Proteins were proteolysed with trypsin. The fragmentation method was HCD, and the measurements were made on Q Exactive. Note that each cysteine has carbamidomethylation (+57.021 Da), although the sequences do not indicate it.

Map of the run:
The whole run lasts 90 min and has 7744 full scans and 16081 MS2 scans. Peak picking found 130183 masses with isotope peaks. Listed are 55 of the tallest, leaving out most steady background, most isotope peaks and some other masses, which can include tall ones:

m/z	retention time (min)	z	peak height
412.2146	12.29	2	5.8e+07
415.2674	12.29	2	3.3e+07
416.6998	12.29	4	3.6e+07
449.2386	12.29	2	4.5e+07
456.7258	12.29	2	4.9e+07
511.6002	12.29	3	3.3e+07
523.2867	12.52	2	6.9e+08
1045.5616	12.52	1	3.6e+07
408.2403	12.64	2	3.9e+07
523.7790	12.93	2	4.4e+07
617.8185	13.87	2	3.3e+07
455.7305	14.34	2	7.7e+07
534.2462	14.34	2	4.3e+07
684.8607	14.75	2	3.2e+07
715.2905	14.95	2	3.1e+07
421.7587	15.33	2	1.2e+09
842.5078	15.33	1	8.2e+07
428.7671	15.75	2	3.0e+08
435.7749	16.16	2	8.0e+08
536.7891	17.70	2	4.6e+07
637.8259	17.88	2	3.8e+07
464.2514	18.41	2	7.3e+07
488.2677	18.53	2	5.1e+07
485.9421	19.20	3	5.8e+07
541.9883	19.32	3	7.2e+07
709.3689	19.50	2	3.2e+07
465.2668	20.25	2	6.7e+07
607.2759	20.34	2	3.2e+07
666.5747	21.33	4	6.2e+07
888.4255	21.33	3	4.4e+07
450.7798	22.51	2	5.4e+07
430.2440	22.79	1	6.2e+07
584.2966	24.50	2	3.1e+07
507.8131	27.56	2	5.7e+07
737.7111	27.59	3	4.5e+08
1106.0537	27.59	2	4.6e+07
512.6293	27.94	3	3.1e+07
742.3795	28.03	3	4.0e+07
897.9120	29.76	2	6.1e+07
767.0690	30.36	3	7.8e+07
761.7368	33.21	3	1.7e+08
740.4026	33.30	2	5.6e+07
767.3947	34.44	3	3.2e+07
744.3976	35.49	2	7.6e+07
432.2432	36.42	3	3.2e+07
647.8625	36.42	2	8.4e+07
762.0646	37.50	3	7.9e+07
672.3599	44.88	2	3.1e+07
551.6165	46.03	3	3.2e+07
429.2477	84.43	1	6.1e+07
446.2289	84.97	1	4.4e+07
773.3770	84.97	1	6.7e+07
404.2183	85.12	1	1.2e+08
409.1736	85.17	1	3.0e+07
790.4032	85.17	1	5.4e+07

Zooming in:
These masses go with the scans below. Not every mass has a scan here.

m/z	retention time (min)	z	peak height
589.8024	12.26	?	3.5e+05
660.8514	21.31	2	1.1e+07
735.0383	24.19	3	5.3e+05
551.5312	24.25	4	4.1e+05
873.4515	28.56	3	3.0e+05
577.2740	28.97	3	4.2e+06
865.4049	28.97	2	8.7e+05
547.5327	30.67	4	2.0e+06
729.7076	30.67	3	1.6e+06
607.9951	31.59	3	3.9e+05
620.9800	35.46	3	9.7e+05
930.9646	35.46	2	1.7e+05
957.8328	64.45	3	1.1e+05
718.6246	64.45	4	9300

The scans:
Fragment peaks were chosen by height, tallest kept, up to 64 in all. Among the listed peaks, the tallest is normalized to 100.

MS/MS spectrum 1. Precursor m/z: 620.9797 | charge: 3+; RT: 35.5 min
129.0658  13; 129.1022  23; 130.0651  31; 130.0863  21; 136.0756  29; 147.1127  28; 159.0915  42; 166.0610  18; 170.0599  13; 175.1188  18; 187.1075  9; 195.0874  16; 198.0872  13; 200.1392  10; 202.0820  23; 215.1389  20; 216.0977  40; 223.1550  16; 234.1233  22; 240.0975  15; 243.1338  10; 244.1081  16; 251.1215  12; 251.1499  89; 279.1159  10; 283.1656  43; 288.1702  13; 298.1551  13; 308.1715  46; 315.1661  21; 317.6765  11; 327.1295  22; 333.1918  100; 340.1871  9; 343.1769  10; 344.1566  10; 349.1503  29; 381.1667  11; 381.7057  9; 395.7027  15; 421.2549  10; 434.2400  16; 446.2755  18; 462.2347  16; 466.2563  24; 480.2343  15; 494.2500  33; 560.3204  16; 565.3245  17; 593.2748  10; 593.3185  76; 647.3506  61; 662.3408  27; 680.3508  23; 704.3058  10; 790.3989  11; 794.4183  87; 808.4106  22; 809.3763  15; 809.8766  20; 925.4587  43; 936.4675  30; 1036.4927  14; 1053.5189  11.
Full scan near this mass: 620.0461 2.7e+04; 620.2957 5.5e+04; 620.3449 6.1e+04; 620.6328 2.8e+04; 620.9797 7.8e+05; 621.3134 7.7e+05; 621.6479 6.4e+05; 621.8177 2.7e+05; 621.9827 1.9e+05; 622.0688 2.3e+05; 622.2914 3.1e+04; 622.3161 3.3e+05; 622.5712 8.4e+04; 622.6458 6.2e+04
Peptide matches:
* LHGWVSQQMFSNIWK (confident, 99%)
Ions assigned: 129.1022 y1-18 | 130.0863 y1-17 | 147.1127 y1 | 159.0915 imm(W) | 187.1075 internal VS | 195.0874 internal HG | 198.0872 internal SQ-18 | 202.0820 internal SN | 216.0977 internal SQ | 223.1550 a2 | 244.1081 internal GW | 251.1215 internal MF-28 | 251.1499 b2 | 279.1159 internal MF | 308.1715 b3 | 315.1661 internal VSQ | 333.1918 y2 | 343.1769 internal GWV | 344.1566 internal SQQ | 349.1503 internal FSN | 381.1667 internal HGW | 395.7027 b7-18^2 | 446.2755 y3 | 462.2347 internal FSNI | 466.2563 a4 | 480.2343 internal HGWV | 494.2500 b4 | 560.3204 y4 | 565.3245 a5 | 593.3185 b5 | 647.3506 y5 | 662.3408 b6-18 | 680.3508 b6 | 790.3989 b7-18 | 794.4183 y6 | 808.4106 b7 | 925.4587 y7 | 936.4675 b8 | 1036.4927 y8-17 | 1053.5189 y8

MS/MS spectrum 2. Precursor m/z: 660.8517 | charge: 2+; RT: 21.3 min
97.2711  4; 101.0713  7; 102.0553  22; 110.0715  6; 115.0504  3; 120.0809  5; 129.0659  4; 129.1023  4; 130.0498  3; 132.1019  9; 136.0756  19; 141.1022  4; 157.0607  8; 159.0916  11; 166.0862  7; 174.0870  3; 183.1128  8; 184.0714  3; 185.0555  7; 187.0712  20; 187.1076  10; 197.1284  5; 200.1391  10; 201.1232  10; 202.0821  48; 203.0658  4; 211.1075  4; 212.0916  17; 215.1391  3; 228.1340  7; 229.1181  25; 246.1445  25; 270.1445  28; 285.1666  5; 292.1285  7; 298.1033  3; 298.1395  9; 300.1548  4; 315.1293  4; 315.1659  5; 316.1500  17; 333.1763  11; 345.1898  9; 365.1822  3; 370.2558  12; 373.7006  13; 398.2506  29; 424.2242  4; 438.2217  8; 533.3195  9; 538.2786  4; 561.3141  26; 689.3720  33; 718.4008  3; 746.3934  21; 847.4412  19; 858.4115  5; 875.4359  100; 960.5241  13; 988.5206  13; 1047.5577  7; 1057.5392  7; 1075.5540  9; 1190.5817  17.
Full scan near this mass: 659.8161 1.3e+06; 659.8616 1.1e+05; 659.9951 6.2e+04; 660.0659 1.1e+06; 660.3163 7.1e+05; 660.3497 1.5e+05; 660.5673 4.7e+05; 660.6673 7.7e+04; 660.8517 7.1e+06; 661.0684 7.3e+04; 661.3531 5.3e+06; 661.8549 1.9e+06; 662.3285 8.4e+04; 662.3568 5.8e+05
Peptide matches:
* RGAIYQGEISNL (confident, 99%)
Ions assigned: 101.0713 imm(Q) | 102.0553 imm(E) | 129.0659 internal GA | 132.1019 y1 | 136.0756 imm(Y) | 174.0870 internal SN-28 | 183.1128 internal IS-18 | 184.0714 internal SN-18 | 187.0712 internal GE | 201.1232 internal IS | 202.0821 internal SN | 228.1340 y2-18 | 229.1181 y2-17 | 246.1445 y2 | 285.1666 b3 | 292.1285 internal YQ | 300.1548 internal GEI | 315.1293 internal QGE | 315.1659 y3-18 | 316.1500 y3-17 | 333.1763 y3 | 345.1898 b6^2 | 370.2558 a4 | 373.7006 b7^2 | 398.2506 b4 | 438.2217 b8^2 | 533.3195 a5 | 538.2786 b10^2 | 561.3141 b5 | 689.3720 b6 | 718.4008 a7 | 746.3934 b7 | 847.4412 a8 | 858.4115 b8-17 | 875.4359 b8 | 960.5241 a9 | 988.5206 b9 | 1047.5577 a10 | 1057.5392 b10-18 | 1075.5540 b10

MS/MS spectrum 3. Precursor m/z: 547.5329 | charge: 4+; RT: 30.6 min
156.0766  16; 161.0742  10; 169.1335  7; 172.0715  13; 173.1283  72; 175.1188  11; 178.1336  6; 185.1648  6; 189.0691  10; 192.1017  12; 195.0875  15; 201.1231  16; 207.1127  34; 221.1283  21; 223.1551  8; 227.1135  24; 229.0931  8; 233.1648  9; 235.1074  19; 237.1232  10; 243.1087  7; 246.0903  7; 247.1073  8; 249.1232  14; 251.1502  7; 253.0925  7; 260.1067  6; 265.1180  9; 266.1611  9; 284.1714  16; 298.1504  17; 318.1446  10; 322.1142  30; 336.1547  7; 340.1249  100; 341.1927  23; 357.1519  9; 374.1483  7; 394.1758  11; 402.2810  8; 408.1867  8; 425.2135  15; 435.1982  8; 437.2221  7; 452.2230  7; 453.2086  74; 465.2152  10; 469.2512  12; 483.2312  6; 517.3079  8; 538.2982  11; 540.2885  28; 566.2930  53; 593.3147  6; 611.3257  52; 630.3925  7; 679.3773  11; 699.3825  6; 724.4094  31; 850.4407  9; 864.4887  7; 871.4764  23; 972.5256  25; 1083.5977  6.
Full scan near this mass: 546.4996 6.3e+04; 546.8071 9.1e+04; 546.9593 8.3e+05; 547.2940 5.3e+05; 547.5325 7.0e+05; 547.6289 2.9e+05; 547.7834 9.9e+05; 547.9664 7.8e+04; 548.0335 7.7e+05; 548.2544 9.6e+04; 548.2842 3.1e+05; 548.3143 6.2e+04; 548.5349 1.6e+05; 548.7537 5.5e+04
Peptide matches:
* SDHILIGGGMAYTFLAAQGHK (confident, 99%)
Ions assigned: 161.0742 internal GM-28 | 172.0715 internal GGG | 189.0691 internal GM | 195.0875 internal GH | 207.1127 internal AY-28 | 221.1283 internal TF-28 | 223.1551 internal HI-28 | 235.1074 internal AY | 237.1232 internal YT-28 | 246.0903 internal GGM | 247.1073 internal YT-18 | 249.1232 internal TF | 251.1502 internal HI | 253.0925 internal DH | 260.1067 internal GMA | 265.1180 internal YT | 266.1611 y2-18 | 284.1714 y2 | 318.1446 internal AYT-18 | 322.1142 b3-18 | 336.1547 internal AYT | 340.1249 b3 | 341.1927 y3 | 425.2135 a4 | 435.1982 b4-18 | 452.2230 y4-17 | 453.2086 b4 | 469.2512 y4 | 538.2982 a5 | 540.2885 y5 | 566.2930 b5 | 611.3257 y6 | 679.3773 b6 | 724.4094 y7 | 850.4407 b9 | 871.4764 y8 | 972.5256 y9
Probable second peptide in the scan: SLNNQFASFIDKVR/3 at m/z 546.96, with 175.1188 y1 | 201.1231 b2 | 402.2810 y3 | 517.3079 y4 | 630.3925 y5 | 864.4887 y7

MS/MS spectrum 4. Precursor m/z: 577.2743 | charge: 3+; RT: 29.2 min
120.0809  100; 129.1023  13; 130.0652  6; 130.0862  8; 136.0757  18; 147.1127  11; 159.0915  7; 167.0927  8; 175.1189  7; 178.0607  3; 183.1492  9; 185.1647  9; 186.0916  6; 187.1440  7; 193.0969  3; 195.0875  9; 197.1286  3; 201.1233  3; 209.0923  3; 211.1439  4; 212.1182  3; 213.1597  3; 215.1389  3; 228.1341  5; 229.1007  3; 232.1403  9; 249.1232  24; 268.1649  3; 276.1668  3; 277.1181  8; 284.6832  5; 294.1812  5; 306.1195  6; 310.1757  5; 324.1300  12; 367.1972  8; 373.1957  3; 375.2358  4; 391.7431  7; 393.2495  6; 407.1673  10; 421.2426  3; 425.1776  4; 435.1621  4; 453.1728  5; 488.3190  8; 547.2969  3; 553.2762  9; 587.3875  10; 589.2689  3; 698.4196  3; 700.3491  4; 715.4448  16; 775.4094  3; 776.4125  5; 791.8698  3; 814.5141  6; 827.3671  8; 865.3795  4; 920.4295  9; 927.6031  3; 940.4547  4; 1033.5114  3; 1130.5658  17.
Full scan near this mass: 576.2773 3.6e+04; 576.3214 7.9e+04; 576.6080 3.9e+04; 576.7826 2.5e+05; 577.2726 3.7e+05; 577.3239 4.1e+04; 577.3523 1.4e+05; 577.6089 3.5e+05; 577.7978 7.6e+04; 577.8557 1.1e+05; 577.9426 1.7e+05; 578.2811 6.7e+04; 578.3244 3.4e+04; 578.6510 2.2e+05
Peptide matches:
* FEEGHPIGYFWGYK (confident, 99%)
Ions assigned: 120.0809 imm(F) | 129.1023 y1-18 | 130.0862 y1-17 | 136.0757 imm(Y) | 147.1127 y1 | 159.0915 imm(W) | 167.0927 internal GH-28 | 183.1492 internal PI-28 | 195.0875 internal GH | 211.1439 internal PI | 249.1232 a2 | 268.1649 internal PIG | 277.1181 b2 | 306.1195 internal EGH-18 | 310.1757 y2 | 324.1300 internal EGH | 367.1972 y3 | 453.1728 internal EEGH | 553.2762 y4 | 589.2689 b10^2 | 700.3491 y5 | 791.8698 y13^2 | 920.4295 y7 | 1033.5114 y8 | 1130.5658 y9

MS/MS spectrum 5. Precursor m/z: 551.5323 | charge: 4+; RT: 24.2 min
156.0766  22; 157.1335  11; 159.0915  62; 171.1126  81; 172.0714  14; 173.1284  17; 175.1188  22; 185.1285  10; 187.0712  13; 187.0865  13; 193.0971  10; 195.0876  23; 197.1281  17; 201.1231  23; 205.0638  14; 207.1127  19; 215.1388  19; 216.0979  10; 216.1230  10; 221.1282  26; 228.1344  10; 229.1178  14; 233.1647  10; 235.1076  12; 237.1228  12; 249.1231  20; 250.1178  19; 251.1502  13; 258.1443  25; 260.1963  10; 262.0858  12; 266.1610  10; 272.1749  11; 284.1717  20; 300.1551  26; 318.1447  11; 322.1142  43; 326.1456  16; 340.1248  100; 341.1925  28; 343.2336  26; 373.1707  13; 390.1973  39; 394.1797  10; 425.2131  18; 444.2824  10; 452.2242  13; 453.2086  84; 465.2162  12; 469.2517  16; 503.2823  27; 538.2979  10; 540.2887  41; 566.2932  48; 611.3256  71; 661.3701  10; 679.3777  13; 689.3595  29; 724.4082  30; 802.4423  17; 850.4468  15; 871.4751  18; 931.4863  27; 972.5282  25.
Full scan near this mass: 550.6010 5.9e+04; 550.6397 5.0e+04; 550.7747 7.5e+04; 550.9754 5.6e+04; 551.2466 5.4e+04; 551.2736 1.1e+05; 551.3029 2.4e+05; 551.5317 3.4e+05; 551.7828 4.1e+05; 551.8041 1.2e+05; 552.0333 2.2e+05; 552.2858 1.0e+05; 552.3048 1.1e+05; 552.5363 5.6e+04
Against scan 3, this peptide measures about 16.00 Da heavier. Shared peaks include scan 3's y2, y3, y4, y5, y6, y7, y8 and y9.
Peptide matches:
* SDHILIGGGM[+15.9949]AYTFLAAQGHK (confident, 99%)
Ions assigned: 172.0714 internal GGG | 228.1344 internal IGG | 262.0858 internal GGM[+15.9949] | 266.1610 y2-18 | 284.1717 y2 | 322.1142 b3-18 | 340.1248 b3 | 341.1925 y3 | 425.2131 a4 | 452.2242 y4-17 | 453.2086 b4 | 469.2517 y4 | 538.2979 a5 | 540.2887 y5 | 566.2932 b5 | 611.3256 y6 | 661.3701 b6-18 | 679.3777 b6 | 724.4082 y7 | 850.4468 b9 | 871.4751 y8 | 972.5282 y9

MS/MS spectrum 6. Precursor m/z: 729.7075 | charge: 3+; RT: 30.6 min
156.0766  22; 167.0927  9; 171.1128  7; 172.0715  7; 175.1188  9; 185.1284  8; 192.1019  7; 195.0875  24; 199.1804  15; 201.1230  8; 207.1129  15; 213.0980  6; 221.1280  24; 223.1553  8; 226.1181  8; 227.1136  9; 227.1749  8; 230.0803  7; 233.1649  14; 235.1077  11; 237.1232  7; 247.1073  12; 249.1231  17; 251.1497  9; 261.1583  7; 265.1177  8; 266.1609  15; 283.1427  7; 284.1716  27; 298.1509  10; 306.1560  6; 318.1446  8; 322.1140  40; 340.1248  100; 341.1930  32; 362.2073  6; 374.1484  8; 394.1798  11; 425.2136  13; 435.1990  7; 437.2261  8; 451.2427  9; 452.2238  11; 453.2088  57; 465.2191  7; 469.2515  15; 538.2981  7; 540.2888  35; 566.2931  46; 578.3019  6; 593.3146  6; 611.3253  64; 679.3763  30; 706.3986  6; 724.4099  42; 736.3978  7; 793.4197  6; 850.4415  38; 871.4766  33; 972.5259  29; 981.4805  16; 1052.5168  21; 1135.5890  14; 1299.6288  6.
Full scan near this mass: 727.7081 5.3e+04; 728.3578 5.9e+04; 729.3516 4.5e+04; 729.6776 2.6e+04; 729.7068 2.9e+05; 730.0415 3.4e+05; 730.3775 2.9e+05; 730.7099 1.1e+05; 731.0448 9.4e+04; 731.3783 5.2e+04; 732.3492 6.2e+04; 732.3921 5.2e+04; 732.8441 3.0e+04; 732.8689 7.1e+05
Same neutral mass as scan 3, in a different charge state and at about the same time. Recurring here: that scan's y2, y3, y4, y5, y6, y7, y8 and y9.
Peptide matches:
* SDHILIGGGMAYTFLAAQGHK (confident, 99%)
Ions assigned: 167.0927 internal GH-28 | 171.1128 internal IG | 172.0715 internal GGG | 185.1284 internal LA | 195.0875 internal GH | 199.1804 internal IL-28 | 207.1129 internal AY-28 | 221.1280 internal TF-28 | 223.1553 internal HI-28 | 227.1749 internal IL | 233.1649 internal FL-28 | 235.1077 internal AY | 237.1232 internal YT-28 | 247.1073 internal YT-18 | 249.1231 internal TF | 251.1497 internal HI | 261.1583 internal FL | 265.1177 internal YT | 266.1609 y2-18 | 284.1716 y2 | 322.1140 b3-18 | 340.1248 b3 | 341.1930 y3 | 362.2073 internal TFL | 394.1798 internal AQGH | 425.2136 a4 | 435.1990 b4-18 | 451.2427 y4-18 | 452.2238 y4-17 | 453.2088 b4 | 469.2515 y4 | 538.2981 a5 | 540.2888 y5 | 566.2931 b5 | 611.3253 y6 | 679.3763 b6 | 724.4099 y7 | 736.3978 b7 | 793.4197 b8 | 850.4415 b9 | 871.4766 y8 | 972.5259 y9 | 981.4805 b10 | 1052.5168 b11 | 1135.5890 y10

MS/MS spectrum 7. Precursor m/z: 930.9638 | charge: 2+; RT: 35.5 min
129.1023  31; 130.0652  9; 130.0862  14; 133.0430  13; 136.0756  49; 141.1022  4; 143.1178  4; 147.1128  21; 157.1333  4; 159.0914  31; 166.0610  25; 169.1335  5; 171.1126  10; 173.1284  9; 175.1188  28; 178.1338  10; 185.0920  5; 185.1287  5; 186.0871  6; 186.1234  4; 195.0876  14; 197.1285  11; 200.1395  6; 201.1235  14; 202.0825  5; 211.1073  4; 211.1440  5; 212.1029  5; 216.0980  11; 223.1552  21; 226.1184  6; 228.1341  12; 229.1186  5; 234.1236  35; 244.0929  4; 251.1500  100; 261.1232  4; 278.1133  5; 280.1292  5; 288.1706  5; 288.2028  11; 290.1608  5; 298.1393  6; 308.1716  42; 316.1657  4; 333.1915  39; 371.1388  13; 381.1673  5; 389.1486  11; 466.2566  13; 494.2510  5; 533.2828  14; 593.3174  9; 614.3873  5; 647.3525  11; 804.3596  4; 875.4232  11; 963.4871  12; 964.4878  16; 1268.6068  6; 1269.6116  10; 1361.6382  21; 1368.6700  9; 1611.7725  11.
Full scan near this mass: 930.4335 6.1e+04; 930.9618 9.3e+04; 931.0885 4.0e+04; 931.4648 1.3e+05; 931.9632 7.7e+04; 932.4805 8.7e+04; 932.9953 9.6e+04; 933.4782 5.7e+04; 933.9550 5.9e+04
The same neutral mass as scan 1, in a different charge state and at about the same time. The peaks in common include scan 1's b2, b3, b4, b5, y1, y2 and y5.
Peptide matches:
* LHGWVSQQMFSNIWK (probable, 95%)
Ions assigned: 129.1023 y1-18 | 130.0862 y1-17 | 147.1128 y1 | 159.0914 imm(W) | 223.1552 a2 | 251.1500 b2 | 290.1608 b3-18 | 308.1716 b3 | 316.1657 y2-17 | 333.1915 y2 | 381.1673 internal HGW | 466.2566 a4 | 494.2510 b4 | 593.3174 b5 | 647.3525 y5 | 1268.6068 y10

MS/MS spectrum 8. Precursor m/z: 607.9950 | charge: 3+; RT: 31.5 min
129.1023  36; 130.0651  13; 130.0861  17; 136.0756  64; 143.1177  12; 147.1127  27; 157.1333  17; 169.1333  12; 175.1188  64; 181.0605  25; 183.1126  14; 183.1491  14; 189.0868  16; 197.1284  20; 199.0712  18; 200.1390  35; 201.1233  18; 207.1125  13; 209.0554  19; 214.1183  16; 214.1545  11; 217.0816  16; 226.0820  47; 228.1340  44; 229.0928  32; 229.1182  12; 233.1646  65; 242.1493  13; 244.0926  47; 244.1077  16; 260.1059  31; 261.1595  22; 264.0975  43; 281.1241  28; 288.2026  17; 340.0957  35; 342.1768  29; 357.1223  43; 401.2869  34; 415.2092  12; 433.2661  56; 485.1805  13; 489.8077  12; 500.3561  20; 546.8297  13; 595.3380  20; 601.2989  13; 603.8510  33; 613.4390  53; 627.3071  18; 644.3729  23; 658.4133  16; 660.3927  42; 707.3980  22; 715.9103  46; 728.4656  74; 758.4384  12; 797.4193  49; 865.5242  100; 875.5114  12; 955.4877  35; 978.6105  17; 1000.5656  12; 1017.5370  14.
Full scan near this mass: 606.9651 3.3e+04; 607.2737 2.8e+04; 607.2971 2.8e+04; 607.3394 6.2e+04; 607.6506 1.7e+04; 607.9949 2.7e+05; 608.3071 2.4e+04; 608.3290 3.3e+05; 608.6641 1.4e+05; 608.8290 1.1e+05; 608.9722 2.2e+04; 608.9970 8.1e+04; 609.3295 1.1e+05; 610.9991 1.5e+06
Peptide matches:
* ENMQLNNIHDLVLIR (confident, 99%)
Ions assigned: 175.1188 y1 | 200.1390 internal LN-28 | 201.1233 internal DL-28 | 214.1545 internal QL-28 | 226.0820 b2-18 | 228.1340 internal LN | 229.0928 internal NN | 229.1182 internal DL | 242.1493 internal QL | 244.0926 b2 | 260.1059 internal MQ | 288.2026 y2 | 342.1768 internal LNN | 357.1223 b3-18 | 401.2869 y3 | 433.2661 y7^2 | 485.1805 b4-18 | 489.8077 y8^2 | 500.3561 y4 | 546.8297 y9^2 | 595.3380 y10-17^2 | 603.8510 y10^2 | 613.4390 y5 | 660.3927 y11^2 | 715.9103 y12-17^2 | 728.4656 y6 | 865.5242 y7 | 978.6105 y8

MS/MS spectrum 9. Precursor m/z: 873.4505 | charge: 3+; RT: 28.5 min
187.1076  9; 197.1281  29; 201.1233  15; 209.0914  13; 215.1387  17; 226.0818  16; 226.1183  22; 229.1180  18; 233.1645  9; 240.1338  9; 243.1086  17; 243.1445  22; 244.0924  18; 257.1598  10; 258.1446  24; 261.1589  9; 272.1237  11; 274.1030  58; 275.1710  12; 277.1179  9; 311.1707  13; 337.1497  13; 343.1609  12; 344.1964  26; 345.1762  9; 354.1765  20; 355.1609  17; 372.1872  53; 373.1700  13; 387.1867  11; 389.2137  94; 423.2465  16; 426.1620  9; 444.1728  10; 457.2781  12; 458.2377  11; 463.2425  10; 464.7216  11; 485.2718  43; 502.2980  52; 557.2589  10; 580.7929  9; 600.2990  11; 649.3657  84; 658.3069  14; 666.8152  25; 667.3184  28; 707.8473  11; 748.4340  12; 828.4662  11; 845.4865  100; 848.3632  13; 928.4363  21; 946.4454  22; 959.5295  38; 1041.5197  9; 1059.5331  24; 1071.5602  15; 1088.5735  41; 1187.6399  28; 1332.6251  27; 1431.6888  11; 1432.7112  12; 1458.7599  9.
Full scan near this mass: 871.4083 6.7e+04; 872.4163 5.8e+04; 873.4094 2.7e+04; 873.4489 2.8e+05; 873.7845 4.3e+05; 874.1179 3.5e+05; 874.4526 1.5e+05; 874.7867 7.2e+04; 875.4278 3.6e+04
Peptide matches:
* NKEIN[+0.9840]GTSTITGDVVENPVFINQK (confident, 98%)
Ions assigned: 197.1281 internal PV | 201.1233 internal IN[+0.9840]-28 | 215.1387 internal TI | 226.0818 internal EN-18 | 226.1183 b2-17 | 229.1180 internal IN[+0.9840] | 233.1645 internal FI-28 | 243.1086 internal NQ | 243.1445 b2 | 244.0924 internal EN | 257.1598 y2-18 | 258.1446 y2-17 | 261.1589 internal FI | 272.1237 internal GDV | 274.1030 internal N[+0.9840]GT | 275.1710 y2 | 311.1707 internal NPV | 343.1609 internal VEN | 344.1964 a3 | 354.1765 b3-18 | 355.1609 b3-17 | 372.1872 b3 | 373.1700 internal TGDV | 387.1867 internal IN[+0.9840]GT | 389.2137 y3 | 423.2465 y7^2 | 457.2781 a4 | 458.2377 internal NPVF | 464.7216 b9-18^2 | 485.2718 b4 | 502.2980 y4 | 580.7929 b11^2 | 600.2990 b5 | 649.3657 y5 | 658.3069 b13-17^2 | 666.8152 b13^2 | 667.3184 b13^2 iso1 | 748.4340 y6 | 828.4662 y7-17 | 845.4865 y7 | 928.4363 b9-18 | 946.4454 b9 | 959.5295 y8 | 1041.5197 b10-18 | 1059.5331 b10 | 1088.5735 y9 | 1187.6399 y10 | 1332.6251 b13 | 1431.6888 b14 | 1458.7599 y13

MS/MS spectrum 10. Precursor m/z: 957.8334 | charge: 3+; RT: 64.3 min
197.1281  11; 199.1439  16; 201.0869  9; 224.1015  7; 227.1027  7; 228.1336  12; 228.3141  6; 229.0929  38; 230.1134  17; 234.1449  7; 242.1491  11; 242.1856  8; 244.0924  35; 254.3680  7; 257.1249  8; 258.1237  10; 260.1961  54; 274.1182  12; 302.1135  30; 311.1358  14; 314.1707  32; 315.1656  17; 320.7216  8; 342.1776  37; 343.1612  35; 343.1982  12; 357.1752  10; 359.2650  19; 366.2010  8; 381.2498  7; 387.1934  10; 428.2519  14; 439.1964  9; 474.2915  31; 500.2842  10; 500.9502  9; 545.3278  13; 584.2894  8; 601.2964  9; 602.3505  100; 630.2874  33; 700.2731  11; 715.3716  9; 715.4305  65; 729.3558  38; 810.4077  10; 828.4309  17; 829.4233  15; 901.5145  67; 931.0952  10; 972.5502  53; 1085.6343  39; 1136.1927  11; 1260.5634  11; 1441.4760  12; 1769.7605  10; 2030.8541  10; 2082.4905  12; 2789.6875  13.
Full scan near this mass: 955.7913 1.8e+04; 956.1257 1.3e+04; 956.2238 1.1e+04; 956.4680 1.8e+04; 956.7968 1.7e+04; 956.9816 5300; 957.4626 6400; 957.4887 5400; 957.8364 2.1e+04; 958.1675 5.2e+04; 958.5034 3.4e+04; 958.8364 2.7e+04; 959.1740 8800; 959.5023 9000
Peptide matches:
* VVDWTQVQSGPSCTQLLAWLGADVIK (confident, 99%)
Ions assigned: 199.1439 b2 | 228.1336 internal QV | 230.1134 internal TQ | 242.1491 internal QL | 242.1856 y2-18 | 244.0924 internal GAD | 258.1237 internal AW | 260.1961 y2 | 274.1182 internal DW-28 | 302.1135 internal DW | 314.1707 b3 | 315.1656 internal VQS | 343.1612 internal GADV | 343.1982 internal TQL | 357.1752 internal LGAD | 359.2650 y3 | 474.2915 y4 | 545.3278 y5 | 601.2964 b5 | 602.3505 y6 | 715.4305 y7 | 729.3558 b6 | 810.4077 b7-18 | 828.4309 b7 | 901.5145 y8 | 972.5502 y9 | 1085.6343 y10

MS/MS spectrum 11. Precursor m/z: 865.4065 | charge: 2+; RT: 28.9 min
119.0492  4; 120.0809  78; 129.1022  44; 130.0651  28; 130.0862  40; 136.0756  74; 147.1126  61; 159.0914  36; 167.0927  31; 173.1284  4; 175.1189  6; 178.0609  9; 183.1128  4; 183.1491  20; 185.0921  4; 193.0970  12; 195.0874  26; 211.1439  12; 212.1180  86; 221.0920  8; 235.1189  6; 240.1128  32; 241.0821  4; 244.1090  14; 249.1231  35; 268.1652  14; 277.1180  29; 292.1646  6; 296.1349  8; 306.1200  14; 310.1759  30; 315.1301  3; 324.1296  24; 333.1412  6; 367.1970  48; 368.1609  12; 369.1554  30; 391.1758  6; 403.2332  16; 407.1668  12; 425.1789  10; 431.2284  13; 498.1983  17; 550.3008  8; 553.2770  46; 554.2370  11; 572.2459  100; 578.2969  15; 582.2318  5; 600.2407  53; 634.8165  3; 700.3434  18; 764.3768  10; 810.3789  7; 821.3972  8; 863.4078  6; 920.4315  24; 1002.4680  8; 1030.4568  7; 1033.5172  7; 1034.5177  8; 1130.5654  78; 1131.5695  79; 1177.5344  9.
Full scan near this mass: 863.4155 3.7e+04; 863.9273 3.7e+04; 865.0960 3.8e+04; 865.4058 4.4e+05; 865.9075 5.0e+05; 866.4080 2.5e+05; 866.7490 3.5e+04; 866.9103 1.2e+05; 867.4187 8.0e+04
Same neutral mass as scan 4, in a different charge state and at about the same time. Recurring here: that scan's y1, y2, y3, y4, y5, y7, y8 and y9.
Peptide matches:
* FEEGHPIGYFWGYK (confident, 99%)
Ions assigned: 120.0809 imm(F) | 129.1022 y1-18 | 130.0862 y1-17 | 136.0756 imm(Y) | 147.1126 y1 | 159.0914 imm(W) | 167.0927 internal GH-28 | 183.1491 internal PI-28 | 193.0970 internal GY-28 | 195.0874 internal GH | 211.1439 internal PI | 221.0920 internal GY | 235.1189 internal HP | 244.1090 internal WG | 249.1231 a2 | 268.1652 internal PIG | 277.1180 b2 | 292.1646 y2-18 | 306.1200 internal EGH-18 | 310.1759 y2 | 324.1296 internal EGH | 367.1970 y3 | 368.1609 internal GYF | 391.1758 internal FWG | 431.2284 internal PIGY | 553.2770 y4 | 554.2370 internal GYFW | 572.2459 a5 | 578.2969 internal PIGYF | 582.2318 b5-18 | 600.2407 b5 | 700.3434 y5 | 764.3768 internal PIGYFW | 810.3789 b7 | 863.4078 y6 | 920.4315 y7 | 1002.4680 a9 | 1030.4568 b9 | 1033.5172 y8 | 1034.5177 y8 iso1 | 1130.5654 y9 | 1131.5695 y9 iso1 | 1177.5344 b10

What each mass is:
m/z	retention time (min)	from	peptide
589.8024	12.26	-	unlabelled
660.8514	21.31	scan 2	RGAIYQGEISNL
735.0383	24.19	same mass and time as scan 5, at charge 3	SDHILIGGGM[+15.9949]AYTFLAAQGHK
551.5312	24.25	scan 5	SDHILIGGGM[+15.9949]AYTFLAAQGHK
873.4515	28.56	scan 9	NKEIN[+0.9840]GTSTITGDVVENPVFINQK
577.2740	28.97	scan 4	FEEGHPIGYFWGYK
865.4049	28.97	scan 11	FEEGHPIGYFWGYK
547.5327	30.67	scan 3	SDHILIGGGMAYTFLAAQGHK
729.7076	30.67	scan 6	SDHILIGGGMAYTFLAAQGHK
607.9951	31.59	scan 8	ENMQLNNIHDLVLIR
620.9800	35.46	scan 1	LHGWVSQQMFSNIWK
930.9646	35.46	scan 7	LHGWVSQQMFSNIWK
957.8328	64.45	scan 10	VVDWTQVQSGPSCTQLLAWLGADVIK
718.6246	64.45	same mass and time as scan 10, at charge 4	VVDWTQVQSGPSCTQLLAWLGADVIK